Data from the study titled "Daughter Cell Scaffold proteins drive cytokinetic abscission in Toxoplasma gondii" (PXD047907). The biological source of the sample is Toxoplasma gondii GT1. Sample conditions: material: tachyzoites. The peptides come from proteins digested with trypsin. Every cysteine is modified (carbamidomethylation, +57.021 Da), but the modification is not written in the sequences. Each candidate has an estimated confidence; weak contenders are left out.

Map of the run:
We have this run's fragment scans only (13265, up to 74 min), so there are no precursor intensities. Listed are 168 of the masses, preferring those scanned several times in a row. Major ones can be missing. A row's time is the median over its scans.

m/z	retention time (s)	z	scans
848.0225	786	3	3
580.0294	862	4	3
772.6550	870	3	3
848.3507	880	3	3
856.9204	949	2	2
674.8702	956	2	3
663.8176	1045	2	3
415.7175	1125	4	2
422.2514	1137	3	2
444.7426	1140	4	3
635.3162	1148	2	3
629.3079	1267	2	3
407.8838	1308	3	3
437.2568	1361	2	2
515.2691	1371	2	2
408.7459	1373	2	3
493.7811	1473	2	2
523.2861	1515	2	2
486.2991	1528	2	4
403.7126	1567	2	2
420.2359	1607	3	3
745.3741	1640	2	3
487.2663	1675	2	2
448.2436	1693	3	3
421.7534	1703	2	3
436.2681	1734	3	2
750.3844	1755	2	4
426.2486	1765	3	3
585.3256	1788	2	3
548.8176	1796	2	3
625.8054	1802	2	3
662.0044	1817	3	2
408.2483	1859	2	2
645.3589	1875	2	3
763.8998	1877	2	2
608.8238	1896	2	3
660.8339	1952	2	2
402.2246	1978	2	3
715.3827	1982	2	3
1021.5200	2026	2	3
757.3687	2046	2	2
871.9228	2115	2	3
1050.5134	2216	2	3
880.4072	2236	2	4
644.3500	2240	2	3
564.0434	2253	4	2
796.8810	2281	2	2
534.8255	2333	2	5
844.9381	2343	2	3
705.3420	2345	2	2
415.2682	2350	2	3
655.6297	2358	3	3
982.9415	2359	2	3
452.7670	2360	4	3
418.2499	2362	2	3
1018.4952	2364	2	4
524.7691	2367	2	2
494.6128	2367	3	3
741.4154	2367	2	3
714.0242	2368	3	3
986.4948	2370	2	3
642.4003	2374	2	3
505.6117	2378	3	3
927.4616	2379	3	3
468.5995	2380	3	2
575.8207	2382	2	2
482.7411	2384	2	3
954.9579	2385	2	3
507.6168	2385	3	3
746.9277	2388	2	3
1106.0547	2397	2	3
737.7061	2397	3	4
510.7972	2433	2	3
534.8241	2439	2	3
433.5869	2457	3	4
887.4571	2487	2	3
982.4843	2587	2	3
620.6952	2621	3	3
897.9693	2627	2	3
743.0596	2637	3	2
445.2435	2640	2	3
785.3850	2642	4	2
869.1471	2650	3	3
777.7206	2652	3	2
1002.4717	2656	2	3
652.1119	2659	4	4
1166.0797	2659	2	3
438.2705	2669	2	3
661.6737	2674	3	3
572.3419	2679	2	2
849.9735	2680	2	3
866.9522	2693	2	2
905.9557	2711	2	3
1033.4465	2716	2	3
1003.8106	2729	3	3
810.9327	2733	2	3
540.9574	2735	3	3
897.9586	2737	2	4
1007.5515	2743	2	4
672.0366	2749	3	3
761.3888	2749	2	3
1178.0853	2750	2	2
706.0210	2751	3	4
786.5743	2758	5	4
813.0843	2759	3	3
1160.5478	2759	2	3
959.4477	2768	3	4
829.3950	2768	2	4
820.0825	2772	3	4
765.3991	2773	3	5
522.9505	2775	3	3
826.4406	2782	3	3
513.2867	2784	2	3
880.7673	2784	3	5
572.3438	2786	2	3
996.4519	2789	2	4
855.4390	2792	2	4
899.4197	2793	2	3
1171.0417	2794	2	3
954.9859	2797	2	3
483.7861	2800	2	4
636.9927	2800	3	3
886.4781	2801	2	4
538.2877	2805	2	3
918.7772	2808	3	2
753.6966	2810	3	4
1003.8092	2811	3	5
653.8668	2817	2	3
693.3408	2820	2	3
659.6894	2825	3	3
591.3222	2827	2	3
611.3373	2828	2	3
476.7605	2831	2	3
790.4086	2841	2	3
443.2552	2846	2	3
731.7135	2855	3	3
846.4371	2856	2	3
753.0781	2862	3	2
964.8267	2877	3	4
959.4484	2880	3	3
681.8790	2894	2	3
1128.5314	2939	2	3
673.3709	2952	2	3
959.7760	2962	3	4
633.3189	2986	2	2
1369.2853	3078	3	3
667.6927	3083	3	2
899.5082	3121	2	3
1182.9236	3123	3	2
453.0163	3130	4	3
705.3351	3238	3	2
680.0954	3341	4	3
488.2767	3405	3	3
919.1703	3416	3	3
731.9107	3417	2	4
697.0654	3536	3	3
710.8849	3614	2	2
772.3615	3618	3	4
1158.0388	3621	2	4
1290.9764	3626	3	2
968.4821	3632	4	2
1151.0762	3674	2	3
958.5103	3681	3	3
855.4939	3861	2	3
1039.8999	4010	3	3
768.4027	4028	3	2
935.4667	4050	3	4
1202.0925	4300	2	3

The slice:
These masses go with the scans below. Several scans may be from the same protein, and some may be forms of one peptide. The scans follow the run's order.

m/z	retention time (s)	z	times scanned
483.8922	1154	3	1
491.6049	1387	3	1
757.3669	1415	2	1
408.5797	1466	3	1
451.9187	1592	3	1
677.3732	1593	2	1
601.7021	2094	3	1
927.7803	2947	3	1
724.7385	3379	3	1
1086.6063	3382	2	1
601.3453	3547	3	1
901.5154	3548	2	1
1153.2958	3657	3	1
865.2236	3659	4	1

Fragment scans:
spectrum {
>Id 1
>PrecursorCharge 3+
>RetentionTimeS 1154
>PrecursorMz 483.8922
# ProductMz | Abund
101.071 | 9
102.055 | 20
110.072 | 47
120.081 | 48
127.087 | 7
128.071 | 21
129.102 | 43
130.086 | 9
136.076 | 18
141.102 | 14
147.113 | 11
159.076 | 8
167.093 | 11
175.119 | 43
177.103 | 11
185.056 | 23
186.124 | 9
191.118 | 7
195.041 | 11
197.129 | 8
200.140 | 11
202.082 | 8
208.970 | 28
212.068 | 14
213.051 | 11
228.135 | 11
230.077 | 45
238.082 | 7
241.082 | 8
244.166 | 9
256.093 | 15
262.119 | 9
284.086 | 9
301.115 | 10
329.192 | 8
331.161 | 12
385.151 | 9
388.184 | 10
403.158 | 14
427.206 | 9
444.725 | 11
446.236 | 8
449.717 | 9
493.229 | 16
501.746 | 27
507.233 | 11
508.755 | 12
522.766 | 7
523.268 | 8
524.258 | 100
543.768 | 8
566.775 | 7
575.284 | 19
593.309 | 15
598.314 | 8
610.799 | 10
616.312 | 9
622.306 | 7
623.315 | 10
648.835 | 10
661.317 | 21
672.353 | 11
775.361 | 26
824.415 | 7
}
ID: DNAFNLNHPHDR [0.99]
Source protein: Eukaryotic translation initiation factor 2A (TGGT1_258740, S7UYS4)
Fragment assignments:
mz,ion
110.072,Imm-H
120.081,Imm-F
175.119,y1
200.140,NL-CO internal
202.082,a2
212.068,b2-H2O
213.051,b2-NH3
228.135,NL internal
230.077,b2
262.119,FN internal
284.086,b3-NH3
301.115,b3
331.161,y5 2+
388.184,y6 2+
427.206,y3
444.725,y7 2+
493.229,y8-NH3 2+
501.746,y8 2+
507.233,y4-NH3
524.258,y4
575.284,y9 2+
610.799,y10 2+
661.317,y5
775.361,y6

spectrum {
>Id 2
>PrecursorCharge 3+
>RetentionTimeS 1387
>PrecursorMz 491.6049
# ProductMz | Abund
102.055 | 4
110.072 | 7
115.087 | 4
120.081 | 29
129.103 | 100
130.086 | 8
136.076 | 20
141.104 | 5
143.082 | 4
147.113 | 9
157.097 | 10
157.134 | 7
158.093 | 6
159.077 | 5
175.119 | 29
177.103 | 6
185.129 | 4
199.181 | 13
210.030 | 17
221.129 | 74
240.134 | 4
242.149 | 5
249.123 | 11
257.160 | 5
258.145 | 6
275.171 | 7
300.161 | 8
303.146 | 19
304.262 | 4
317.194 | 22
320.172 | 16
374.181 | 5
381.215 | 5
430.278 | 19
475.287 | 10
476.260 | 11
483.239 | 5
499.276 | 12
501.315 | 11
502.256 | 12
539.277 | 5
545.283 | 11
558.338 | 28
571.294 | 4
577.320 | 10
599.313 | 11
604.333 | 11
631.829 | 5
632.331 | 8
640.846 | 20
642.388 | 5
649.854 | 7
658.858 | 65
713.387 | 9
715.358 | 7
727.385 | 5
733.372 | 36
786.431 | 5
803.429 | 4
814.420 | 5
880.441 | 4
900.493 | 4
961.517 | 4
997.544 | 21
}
ID: GVYRPPGSTGALAAR [0.99]
Source protein: Eukaryotic translation initiation factor 2A (TGGT1_258740, S7UYS4)
Fragment assignments:
mz,ion
115.087,AA-CO internal
129.103,a2
136.076,Imm-Y
143.082,AA internal
157.097,b2
157.134,AL-CO internal
158.093,y1-NH3
159.077,TG internal
175.119,y1
185.129,AL internal
242.149,GAL internal
317.194,y3
320.172,YR internal
430.278,y4
476.260,b4
499.276,y11 2+
501.315,y5
558.338,y6
577.320,y12 2+
640.846,b14-H2O 2+
649.854,b14 2+
658.858,y13 2+
727.385,b7
786.431,a8
803.429,y9
814.420,b8
900.493,y10
997.544,y11

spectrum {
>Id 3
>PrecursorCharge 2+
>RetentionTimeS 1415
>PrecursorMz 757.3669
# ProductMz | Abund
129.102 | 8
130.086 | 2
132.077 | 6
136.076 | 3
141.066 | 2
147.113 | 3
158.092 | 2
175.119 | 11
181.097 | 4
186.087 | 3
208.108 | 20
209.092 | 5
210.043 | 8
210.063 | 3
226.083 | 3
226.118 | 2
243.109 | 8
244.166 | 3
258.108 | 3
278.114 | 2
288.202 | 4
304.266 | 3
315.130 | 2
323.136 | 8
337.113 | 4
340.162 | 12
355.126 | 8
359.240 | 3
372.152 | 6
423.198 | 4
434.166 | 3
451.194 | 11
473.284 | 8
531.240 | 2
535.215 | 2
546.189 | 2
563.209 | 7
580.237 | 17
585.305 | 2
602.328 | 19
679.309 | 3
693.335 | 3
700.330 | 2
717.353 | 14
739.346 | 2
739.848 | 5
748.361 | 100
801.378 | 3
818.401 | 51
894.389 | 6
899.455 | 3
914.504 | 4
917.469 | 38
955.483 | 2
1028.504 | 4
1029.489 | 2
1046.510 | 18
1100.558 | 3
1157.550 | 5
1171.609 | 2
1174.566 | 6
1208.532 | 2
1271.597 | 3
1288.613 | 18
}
ID: QPNQEVTDENALR [0.99]
Source protein: DNA-directed RNA polymerase I RPAC1 (TGGT1_267390, A0A125YSE5)
Fragment assignments:
mz,ion
158.092,y1-NH3
175.119,y1
186.087,NA internal
208.108,b2-H2O
209.092,b2-NH3
226.118,b2
243.109,NQ internal
258.108,QE internal
288.202,y2
315.130,ENA internal
323.136,b3-NH3
340.162,b3
359.240,y3
372.152,NQE internal
451.194,b4-NH3
473.284,y4
580.237,b5-NH3
585.305,y5-NH3
602.328,y5
679.309,b6-NH3
693.335,y12 2+
700.330,y6-NH3
717.353,y6
748.361,prec-H2O 2+
801.378,y7-NH3
818.401,y7
894.389,b8-H2O
899.455,y8-H2O
917.469,y8
1028.504,y9-H2O
1029.489,y9-NH3
1046.510,y9
1157.550,y10-NH3
1174.566,y10
1271.597,y11-NH3
1288.613,y11

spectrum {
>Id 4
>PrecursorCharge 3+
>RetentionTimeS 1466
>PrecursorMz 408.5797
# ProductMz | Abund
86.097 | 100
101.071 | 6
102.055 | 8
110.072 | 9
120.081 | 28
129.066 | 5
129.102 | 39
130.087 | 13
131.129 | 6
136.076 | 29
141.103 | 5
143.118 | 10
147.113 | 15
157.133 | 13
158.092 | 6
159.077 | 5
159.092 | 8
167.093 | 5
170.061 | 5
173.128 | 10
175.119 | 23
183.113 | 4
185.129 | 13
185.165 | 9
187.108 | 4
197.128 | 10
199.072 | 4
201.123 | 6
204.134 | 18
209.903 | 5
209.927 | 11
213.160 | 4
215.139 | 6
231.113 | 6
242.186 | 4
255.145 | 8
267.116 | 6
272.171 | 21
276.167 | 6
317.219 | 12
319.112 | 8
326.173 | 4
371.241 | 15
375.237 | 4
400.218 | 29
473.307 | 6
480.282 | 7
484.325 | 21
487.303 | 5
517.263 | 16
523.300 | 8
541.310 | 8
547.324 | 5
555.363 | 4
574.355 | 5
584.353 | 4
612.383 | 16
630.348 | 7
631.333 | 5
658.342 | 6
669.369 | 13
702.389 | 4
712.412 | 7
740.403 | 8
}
ID: RPTVSAGALVPR [0.99]
Source protein: 1-phosphatidylinositol 4-kinase (TGGT1_296010, S7UI69)
Fragment assignments:
mz,ion
86.097,Imm-L/I
158.092,y1-NH3
175.119,y1
255.145,y2-NH3
272.171,y2
371.241,y3
484.325,y4
523.300,b5-H2O
541.310,b5
555.363,y5
612.383,y6
669.369,b7
712.412,a8
740.403,b8

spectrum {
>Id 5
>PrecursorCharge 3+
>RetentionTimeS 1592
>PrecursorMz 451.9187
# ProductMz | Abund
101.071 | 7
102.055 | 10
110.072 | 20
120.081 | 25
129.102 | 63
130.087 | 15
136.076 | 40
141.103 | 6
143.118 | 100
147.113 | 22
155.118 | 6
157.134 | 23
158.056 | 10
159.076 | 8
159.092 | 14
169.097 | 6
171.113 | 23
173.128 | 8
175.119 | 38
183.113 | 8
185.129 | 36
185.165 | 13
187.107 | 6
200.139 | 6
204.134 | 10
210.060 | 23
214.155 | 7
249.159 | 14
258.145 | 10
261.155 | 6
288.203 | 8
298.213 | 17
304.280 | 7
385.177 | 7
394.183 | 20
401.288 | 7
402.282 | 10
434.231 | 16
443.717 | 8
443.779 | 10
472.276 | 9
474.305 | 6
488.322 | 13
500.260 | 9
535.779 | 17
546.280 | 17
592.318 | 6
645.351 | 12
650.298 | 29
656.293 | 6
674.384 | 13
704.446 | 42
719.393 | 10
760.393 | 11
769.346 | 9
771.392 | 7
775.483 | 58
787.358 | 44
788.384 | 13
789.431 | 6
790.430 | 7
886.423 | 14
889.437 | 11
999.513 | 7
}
ID: AVLALVHTDASEK [0.99]
Source protein: Eukaryotic translation initiation factor 2A (TGGT1_258740, S7UYS4)
Fragment assignments:
mz,ion
102.055,Imm-E
110.072,Imm-H
129.102,y1-H2O
130.087,y1-NH3
143.118,a2
147.113,y1
171.113,b2
258.145,y2-H2O
298.213,LAL internal
385.177,y7-H2O 2+
394.183,y7 2+
443.717,y8 2+
500.260,y9 2+
535.779,y10 2+
592.318,y11 2+
650.298,y6
704.446,b7
769.346,y7-H2O
787.358,y7
886.423,y8
999.513,y9

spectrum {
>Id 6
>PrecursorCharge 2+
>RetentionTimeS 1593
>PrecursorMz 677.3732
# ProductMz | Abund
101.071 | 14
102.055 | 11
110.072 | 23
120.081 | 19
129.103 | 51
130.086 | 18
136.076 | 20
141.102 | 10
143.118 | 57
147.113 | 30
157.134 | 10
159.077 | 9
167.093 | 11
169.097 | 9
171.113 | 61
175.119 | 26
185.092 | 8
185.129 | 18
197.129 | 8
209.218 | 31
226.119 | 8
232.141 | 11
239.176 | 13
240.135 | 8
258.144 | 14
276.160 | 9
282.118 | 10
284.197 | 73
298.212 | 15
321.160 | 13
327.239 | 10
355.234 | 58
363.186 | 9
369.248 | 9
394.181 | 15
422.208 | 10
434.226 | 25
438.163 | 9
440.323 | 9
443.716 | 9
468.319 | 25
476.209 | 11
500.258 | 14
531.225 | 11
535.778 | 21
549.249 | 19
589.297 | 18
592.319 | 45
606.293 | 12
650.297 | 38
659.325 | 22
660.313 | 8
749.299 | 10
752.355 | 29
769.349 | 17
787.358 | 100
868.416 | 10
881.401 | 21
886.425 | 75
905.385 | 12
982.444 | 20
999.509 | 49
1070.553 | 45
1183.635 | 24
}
The same neutral mass as scan 5, in a different charge state and at about the same time. Shared peaks include that scan's y7, y7 2+, y8, y8 2+, y9, y9 2+, y10 2+ and y11 2+.
ID: AVLALVHTDASEK [0.99]
Source protein: Eukaryotic translation initiation factor 2A (TGGT1_258740, S7UYS4)
Fragment assignments:
mz,ion
102.055,Imm-E
110.072,Imm-H
129.103,y1-H2O
130.086,y1-NH3
143.118,a2
147.113,y1
157.134,LA-CO internal
159.077,AS internal
171.113,b2
185.129,LA internal
258.144,y2-H2O
284.197,b3
298.212,LAL internal
327.239,a4
355.234,b4
363.186,y3
394.181,y7 2+
434.226,y4
440.323,a5
443.716,y8 2+
468.319,b5
500.258,y9 2+
535.778,y10 2+
549.249,y5
592.319,y11 2+
650.297,y6
769.349,y7-H2O
787.358,y7
868.416,y8-H2O
886.425,y8
999.509,y9
1070.553,y10
1183.635,y11

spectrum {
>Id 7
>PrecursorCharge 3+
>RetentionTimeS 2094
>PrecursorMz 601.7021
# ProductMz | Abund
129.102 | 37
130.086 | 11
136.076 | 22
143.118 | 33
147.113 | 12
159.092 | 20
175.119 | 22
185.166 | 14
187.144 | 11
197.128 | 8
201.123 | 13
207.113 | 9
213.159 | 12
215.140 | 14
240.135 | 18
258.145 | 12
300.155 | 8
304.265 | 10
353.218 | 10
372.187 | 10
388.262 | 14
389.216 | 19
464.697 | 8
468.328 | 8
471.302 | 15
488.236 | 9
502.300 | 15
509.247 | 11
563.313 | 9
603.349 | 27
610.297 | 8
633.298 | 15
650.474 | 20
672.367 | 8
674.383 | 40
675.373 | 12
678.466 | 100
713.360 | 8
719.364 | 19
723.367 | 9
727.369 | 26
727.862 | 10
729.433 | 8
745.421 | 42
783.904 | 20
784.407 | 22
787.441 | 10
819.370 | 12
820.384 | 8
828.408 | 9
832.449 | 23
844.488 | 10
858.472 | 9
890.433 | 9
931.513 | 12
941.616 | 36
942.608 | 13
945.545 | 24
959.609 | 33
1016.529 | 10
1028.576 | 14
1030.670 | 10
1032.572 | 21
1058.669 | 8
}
ID: VLVRPLPPSVAATLNQK [0.99]
Source protein: Eukaryotic translation initiation factor 2A (TGGT1_258740, S7UYS4)
Fragment assignments:
mz,ion
129.102,y1-H2O
130.086,y1-NH3
147.113,y1
185.166,a2
187.144,TL-CO internal
197.128,TL-H2O internal
213.159,b2
215.140,TL internal
258.145,y2-NH3
372.187,y3-NH3
388.262,b7 2+
389.216,y3
468.328,b4
471.302,b9-H2O 2+
502.300,y4
563.313,y11 2+
603.349,y5
650.474,a6
674.383,y6
678.466,b6
745.421,y7
844.488,y8
931.513,y9
959.609,b9
1028.576,y10
1030.670,a10
1058.669,b10

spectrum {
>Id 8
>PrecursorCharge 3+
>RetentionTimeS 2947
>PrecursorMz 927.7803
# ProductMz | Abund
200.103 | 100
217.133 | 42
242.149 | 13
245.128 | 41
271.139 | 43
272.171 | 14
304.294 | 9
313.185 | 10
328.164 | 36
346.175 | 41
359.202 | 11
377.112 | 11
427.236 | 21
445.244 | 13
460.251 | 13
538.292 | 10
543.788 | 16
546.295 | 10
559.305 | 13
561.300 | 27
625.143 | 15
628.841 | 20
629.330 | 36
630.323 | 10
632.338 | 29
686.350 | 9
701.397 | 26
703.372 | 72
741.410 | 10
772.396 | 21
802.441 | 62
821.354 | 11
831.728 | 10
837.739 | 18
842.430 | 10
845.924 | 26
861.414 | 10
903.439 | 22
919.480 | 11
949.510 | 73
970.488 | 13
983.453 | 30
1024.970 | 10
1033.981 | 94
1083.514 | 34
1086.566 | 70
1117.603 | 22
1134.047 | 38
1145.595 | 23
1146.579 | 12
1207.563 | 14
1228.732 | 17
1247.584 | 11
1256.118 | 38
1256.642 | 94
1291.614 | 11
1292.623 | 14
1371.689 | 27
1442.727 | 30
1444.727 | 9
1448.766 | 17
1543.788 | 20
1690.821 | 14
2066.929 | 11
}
ID: AQAPFTVTCDFTADGLHFVAATTSPR [0.99]
Source protein: Eukaryotic translation initiation factor 2A (TGGT1_258740, S7UYS4)
Fragment assignments:
mz,ion
200.103,b2
217.133,PF-CO internal
242.149,VAA internal
245.128,PF internal
271.139,b3
272.171,y2
328.164,PFT-H2O internal
346.175,PFT internal
359.202,y3
377.112,TCD internal
445.244,PFTV internal
460.251,y4
543.788,y10 2+
546.295,PFTVT internal
561.300,y5
628.841,y12 2+
632.338,y6
686.350,y13 2+
703.372,y7
772.396,y15 2+
802.441,y8
837.739,y23 3+
845.924,y16 2+
861.414,y24 3+
903.439,y17 2+
949.510,y9
983.453,y18 2+
1024.970,y19-H2O 2+
1033.981,y19 2+
1083.514,y20 2+
1086.566,y10
1134.047,y21 2+
1207.563,y22 2+
1247.584,y23-NH3 2+
1256.118,y23 2+
1291.614,y24 2+
1371.689,y13
1442.727,y14
1543.788,y15
1690.821,y16
2066.929,y19

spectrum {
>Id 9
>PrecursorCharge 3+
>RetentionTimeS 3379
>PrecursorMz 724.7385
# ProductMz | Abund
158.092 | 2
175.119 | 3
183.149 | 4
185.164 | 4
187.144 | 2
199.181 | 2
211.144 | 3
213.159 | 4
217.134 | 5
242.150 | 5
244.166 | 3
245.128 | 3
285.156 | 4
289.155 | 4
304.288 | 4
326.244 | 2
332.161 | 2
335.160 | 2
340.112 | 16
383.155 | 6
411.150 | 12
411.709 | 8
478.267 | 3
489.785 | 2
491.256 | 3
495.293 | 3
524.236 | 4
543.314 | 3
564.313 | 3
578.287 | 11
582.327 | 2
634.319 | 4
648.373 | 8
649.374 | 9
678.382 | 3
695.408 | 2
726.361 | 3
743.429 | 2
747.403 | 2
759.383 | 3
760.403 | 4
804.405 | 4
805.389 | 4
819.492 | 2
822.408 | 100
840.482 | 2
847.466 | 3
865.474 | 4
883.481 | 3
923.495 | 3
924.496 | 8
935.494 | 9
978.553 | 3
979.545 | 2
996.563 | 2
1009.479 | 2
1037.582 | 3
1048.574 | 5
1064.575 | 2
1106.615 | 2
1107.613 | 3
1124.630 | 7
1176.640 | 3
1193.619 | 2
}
ID: LGNPLSLSTLQLLPFSTSGAR [0.99]
Source protein: 1-phosphatidylinositol 4-kinase (TGGT1_296010, S7UI69)
Fragment assignments:
mz,ion
158.092,y1-NH3
175.119,y1
183.149,PL-CO internal
211.144,PL internal
217.134,PF-CO internal
242.150,LQ internal
245.128,PF internal
285.156,b3
332.161,PFS internal
411.709,y8 2+
478.267,b5-NH3
491.256,y5
495.293,b5
564.313,b6-H2O
578.287,y6
582.327,b6
678.382,b7-NH3
695.408,b7
804.405,y8-H2O
805.389,y8-NH3
822.408,y8
865.474,b9-H2O
883.481,b9
935.494,y9
978.553,b10-H2O
979.545,b10-NH3
996.563,b10
1048.574,y10
1106.615,b11-H2O
1107.613,b11-NH3
1124.630,b11
1176.640,y11

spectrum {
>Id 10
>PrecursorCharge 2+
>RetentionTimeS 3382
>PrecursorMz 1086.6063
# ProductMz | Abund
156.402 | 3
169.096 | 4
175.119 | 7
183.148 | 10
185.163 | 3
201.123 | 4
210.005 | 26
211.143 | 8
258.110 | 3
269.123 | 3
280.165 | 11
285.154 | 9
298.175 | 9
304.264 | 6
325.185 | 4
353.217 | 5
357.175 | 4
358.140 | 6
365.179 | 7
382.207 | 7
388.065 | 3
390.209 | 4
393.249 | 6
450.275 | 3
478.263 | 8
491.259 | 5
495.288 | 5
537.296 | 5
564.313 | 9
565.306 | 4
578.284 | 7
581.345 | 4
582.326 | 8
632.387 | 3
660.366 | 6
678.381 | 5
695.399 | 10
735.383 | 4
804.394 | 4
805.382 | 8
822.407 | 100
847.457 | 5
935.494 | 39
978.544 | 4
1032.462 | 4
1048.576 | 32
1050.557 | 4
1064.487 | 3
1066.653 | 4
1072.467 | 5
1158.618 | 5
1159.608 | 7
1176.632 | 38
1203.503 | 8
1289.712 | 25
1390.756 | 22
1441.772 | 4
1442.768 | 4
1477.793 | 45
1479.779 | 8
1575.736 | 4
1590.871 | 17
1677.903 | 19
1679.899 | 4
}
The same neutral mass as scan 9, at another charge and at about the same time. The peaks in common include scan 9's b7, y1, y5, y6, y8, y9, y10 and y11.
ID: LGNPLSLSTLQLLPFSTSGAR [0.99]
Source protein: 1-phosphatidylinositol 4-kinase (TGGT1_296010, S7UI69)
Fragment assignments:
mz,ion
175.119,y1
183.148,PL-CO internal
201.123,LS internal
211.143,PL internal
269.123,GNP internal
280.165,PLS-H2O internal
285.154,b3
298.175,PLS internal
325.185,NPL internal
365.179,b4-NH3
382.207,b4
390.209,y4
478.263,b5-NH3
491.259,y5
495.288,b5
564.313,b6-H2O
565.306,b6-NH3
578.284,y6
582.326,b6
678.381,b7-NH3
695.399,b7
804.394,y8-H2O
805.382,y8-NH3
822.407,y8
935.494,y9
978.544,b10-H2O
1048.576,y10
1158.618,y11-H2O
1159.608,y11-NH3
1176.632,y11
1289.712,y12
1390.756,y13
1477.793,y14
1590.871,y15
1677.903,y16

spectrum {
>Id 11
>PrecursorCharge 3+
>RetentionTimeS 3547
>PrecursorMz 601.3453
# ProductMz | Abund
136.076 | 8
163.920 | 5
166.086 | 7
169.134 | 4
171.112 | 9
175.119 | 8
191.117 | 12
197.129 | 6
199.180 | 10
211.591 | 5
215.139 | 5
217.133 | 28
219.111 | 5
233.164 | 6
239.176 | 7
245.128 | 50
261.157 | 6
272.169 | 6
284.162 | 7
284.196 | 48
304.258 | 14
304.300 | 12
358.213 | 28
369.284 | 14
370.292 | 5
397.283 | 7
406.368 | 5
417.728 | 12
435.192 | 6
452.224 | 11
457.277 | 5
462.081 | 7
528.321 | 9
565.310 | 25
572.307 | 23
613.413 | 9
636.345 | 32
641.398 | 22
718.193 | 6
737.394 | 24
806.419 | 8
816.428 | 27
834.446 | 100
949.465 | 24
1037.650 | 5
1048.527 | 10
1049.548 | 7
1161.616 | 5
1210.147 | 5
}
ID: LGLIPFIVDPTALNYR [0.99]
Source protein: DNA-directed RNA polymerase I RPAC1 (TGGT1_267390, A0A125YSE5)
Fragment assignments:
mz,ion
136.076,Imm-Y
171.112,b2
175.119,y1
217.133,PF-CO internal
233.164,FI-CO internal
245.128,PF internal
261.157,FI internal
284.196,b3
358.213,IPF internal
369.284,a4
397.283,b4
417.728,y7 2+
435.192,y3-NH3
452.224,y3
457.277,PFIV internal
565.310,y4
572.307,y10-H2O 2+
636.345,y5
641.398,b6
737.394,y6
816.428,y7-H2O
834.446,y7
949.465,y8
1048.527,y9
1161.616,y10

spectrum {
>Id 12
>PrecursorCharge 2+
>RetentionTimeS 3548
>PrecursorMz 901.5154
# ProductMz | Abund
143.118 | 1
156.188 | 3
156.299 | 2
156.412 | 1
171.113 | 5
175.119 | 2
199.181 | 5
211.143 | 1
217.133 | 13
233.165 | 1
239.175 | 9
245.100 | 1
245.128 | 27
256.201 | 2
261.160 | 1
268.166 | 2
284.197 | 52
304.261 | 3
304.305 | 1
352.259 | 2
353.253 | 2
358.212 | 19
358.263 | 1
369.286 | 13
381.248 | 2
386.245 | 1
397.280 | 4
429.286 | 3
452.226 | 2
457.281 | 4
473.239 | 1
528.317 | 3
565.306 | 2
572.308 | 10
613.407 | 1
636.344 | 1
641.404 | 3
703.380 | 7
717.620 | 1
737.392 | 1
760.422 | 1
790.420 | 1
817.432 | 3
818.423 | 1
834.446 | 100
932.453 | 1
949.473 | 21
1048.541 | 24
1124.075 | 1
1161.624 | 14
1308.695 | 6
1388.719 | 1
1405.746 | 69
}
The same neutral mass as scan 11, in a different charge state and at about the same time. Recurring here: scan 11's y3, y4, y5, y6, y7, y8, y9 and y10.
ID: LGLIPFIVDPTALNYR [0.99]
Source protein: DNA-directed RNA polymerase I RPAC1 (TGGT1_267390, A0A125YSE5)
Fragment assignments:
mz,ion
143.118,a2
171.113,b2
175.119,y1
211.143,IP internal
217.133,PF-CO internal
233.165,FI-CO internal
245.128,PF internal
256.201,a3
261.160,FI internal
284.197,b3
358.212,IPF internal
369.286,a4
381.248,GLIP internal
397.280,b4
452.226,y3
457.281,PFIV internal
565.306,y4
572.308,y10-H2O 2+
613.407,a6
636.344,y5
641.404,b6
703.380,y12 2+
737.392,y6
834.446,y7
932.453,y8-NH3
949.473,y8
1048.541,y9
1161.624,y10
1308.695,y11
1388.719,y12-NH3
1405.746,y12

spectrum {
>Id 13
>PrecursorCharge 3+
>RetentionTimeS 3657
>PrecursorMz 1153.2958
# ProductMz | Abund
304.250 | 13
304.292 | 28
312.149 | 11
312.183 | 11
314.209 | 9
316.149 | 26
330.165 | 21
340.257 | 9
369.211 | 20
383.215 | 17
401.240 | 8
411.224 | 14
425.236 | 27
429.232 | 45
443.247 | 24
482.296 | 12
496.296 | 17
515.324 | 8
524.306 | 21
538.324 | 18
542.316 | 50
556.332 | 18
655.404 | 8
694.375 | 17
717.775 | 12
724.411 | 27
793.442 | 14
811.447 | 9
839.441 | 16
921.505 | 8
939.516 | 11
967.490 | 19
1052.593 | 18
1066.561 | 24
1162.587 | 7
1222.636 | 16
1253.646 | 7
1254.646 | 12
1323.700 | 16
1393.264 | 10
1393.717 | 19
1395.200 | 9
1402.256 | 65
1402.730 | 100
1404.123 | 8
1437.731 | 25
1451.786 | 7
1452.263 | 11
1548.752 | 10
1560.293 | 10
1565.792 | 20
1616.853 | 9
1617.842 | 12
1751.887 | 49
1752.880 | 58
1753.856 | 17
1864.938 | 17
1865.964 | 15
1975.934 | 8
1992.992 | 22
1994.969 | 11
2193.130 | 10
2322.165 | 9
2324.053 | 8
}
ID: ILISEVPTVAIETVQIWQNTGVVQDEVLAHR [0.99]
Source protein: DNA-directed RNA polymerase I RPAC1 (TGGT1_267390, A0A125YSE5)
Fragment assignments:
mz,ion
312.183,y2
314.209,LIS internal
316.149,SEV internal
330.165,ISE internal
340.257,b3
369.211,PTVA internal
383.215,y3
411.224,y7-H2O 2+
429.232,ISEV internal
443.247,LISE internal
482.296,PTVAI internal
496.296,y4
538.324,b5-H2O
556.332,b5
655.404,b6
724.411,y6
839.441,y7
967.490,y8
1066.561,y9
1222.636,y11
1253.646,y22 2+
1323.700,y12
1393.717,y25-NH3 2+
1402.256,y25 2+
1437.731,y13
1451.786,y26 2+
1548.752,y14-NH3
1565.792,y14
1751.887,y15
1752.880,y15 isotope
1864.938,y16
1992.992,y17
2193.130,y19
2322.165,y20

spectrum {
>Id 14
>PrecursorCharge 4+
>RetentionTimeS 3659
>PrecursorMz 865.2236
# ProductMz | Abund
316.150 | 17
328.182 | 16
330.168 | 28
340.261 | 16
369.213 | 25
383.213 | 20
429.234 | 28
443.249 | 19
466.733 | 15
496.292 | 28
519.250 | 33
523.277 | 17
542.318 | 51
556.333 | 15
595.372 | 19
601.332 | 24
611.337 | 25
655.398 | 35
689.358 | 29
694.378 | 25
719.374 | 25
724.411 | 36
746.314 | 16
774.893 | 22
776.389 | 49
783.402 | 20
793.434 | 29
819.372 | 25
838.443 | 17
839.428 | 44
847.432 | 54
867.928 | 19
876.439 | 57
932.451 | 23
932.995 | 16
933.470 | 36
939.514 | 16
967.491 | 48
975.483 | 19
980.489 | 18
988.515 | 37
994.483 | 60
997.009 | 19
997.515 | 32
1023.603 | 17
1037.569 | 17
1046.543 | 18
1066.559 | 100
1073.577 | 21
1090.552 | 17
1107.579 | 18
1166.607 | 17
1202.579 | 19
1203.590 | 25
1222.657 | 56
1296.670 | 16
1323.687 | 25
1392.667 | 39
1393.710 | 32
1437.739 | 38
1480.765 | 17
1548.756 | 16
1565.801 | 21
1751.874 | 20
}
The same neutral mass as scan 13, in a different charge state and at about the same time. The peaks in common include scan 13's y7, y8, y9, y11, y12, y13, y14 and y15.
ID: ILISEVPTVAIETVQIWQNTGVVQDEVLAHR [0.99]
Source protein: DNA-directed RNA polymerase I RPAC1 (TGGT1_267390, A0A125YSE5)
Fragment assignments:
mz,ion
316.150,SEV internal
340.261,b3
369.213,PTVA internal
383.213,y3
429.234,ISEV internal
443.249,LISE internal
496.292,y4
556.333,b5
595.372,y5
611.337,PTVAIE internal
655.398,b6
719.374,y13 2+
724.411,y6
774.893,y14-NH3 2+
783.402,y14 2+
839.428,y7
867.928,y15-NH3 2+
876.439,y15 2+
932.995,y16 2+
967.491,y8
988.515,y17-NH3 2+
997.009,y17 2+
997.515,y17 2+ isotope
1023.603,b10
1046.543,y18 2+
1066.559,y9
1222.657,y11
1323.687,y12
1393.710,y25-NH3 2+
1437.739,y13
1548.756,y14-NH3
1565.801,y14
1751.874,y15

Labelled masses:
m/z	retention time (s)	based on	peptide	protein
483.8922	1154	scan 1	DNAFNLNHPHDR	Eukaryotic translation initiation factor 2A (S7UYS4)
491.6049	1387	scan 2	GVYRPPGSTGALAAR	Eukaryotic translation initiation factor 2A (S7UYS4)
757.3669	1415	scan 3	QPNQEVTDENALR	DNA-directed RNA polymerase I RPAC1 (A0A125YSE5)
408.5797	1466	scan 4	RPTVSAGALVPR	1-phosphatidylinositol 4-kinase (S7UI69)
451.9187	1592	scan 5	AVLALVHTDASEK	Eukaryotic translation initiation factor 2A (S7UYS4)
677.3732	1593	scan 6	AVLALVHTDASEK	Eukaryotic translation initiation factor 2A (S7UYS4)
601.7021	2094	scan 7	VLVRPLPPSVAATLNQK	Eukaryotic translation initiation factor 2A (S7UYS4)
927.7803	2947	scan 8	AQAPFTVTCDFTADGLHFVAATTSPR	Eukaryotic translation initiation factor 2A (S7UYS4)
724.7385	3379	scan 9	LGNPLSLSTLQLLPFSTSGAR	1-phosphatidylinositol 4-kinase (S7UI69)
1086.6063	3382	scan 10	LGNPLSLSTLQLLPFSTSGAR	1-phosphatidylinositol 4-kinase (S7UI69)
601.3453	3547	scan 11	LGLIPFIVDPTALNYR	DNA-directed RNA polymerase I RPAC1 (A0A125YSE5)
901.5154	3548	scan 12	LGLIPFIVDPTALNYR	DNA-directed RNA polymerase I RPAC1 (A0A125YSE5)
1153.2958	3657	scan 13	ILISEVPTVAIETVQIWQNTGVVQDEVLAHR	DNA-directed RNA polymerase I RPAC1 (A0A125YSE5)
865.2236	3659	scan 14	ILISEVPTVAIETVQIWQNTGVVQDEVLAHR	DNA-directed RNA polymerase I RPAC1 (A0A125YSE5)

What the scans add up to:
- Scans 1, 2, 5, 6, 7 and 8: 5 peptides of Eukaryotic translation initiation factor 2A (TGGT1_258740, S7UYS4). These scans cover residues 177-188, 277-289, 400-425, 453-469 and 523-537 of its 594 residues.
- Scans 3, 11, 12, 13 and 14: 3 peptides of DNA-directed RNA polymerase I RPAC1 (TGGT1_267390, A0A125YSE5). These scans cover residues 89-148 of its 346 residues.
- Scans 4, 9 and 10: 2 peptides of 1-phosphatidylinositol 4-kinase (TGGT1_296010, S7UI69). These scans cover residues 637-648 and 676-696 of its 1583 residues.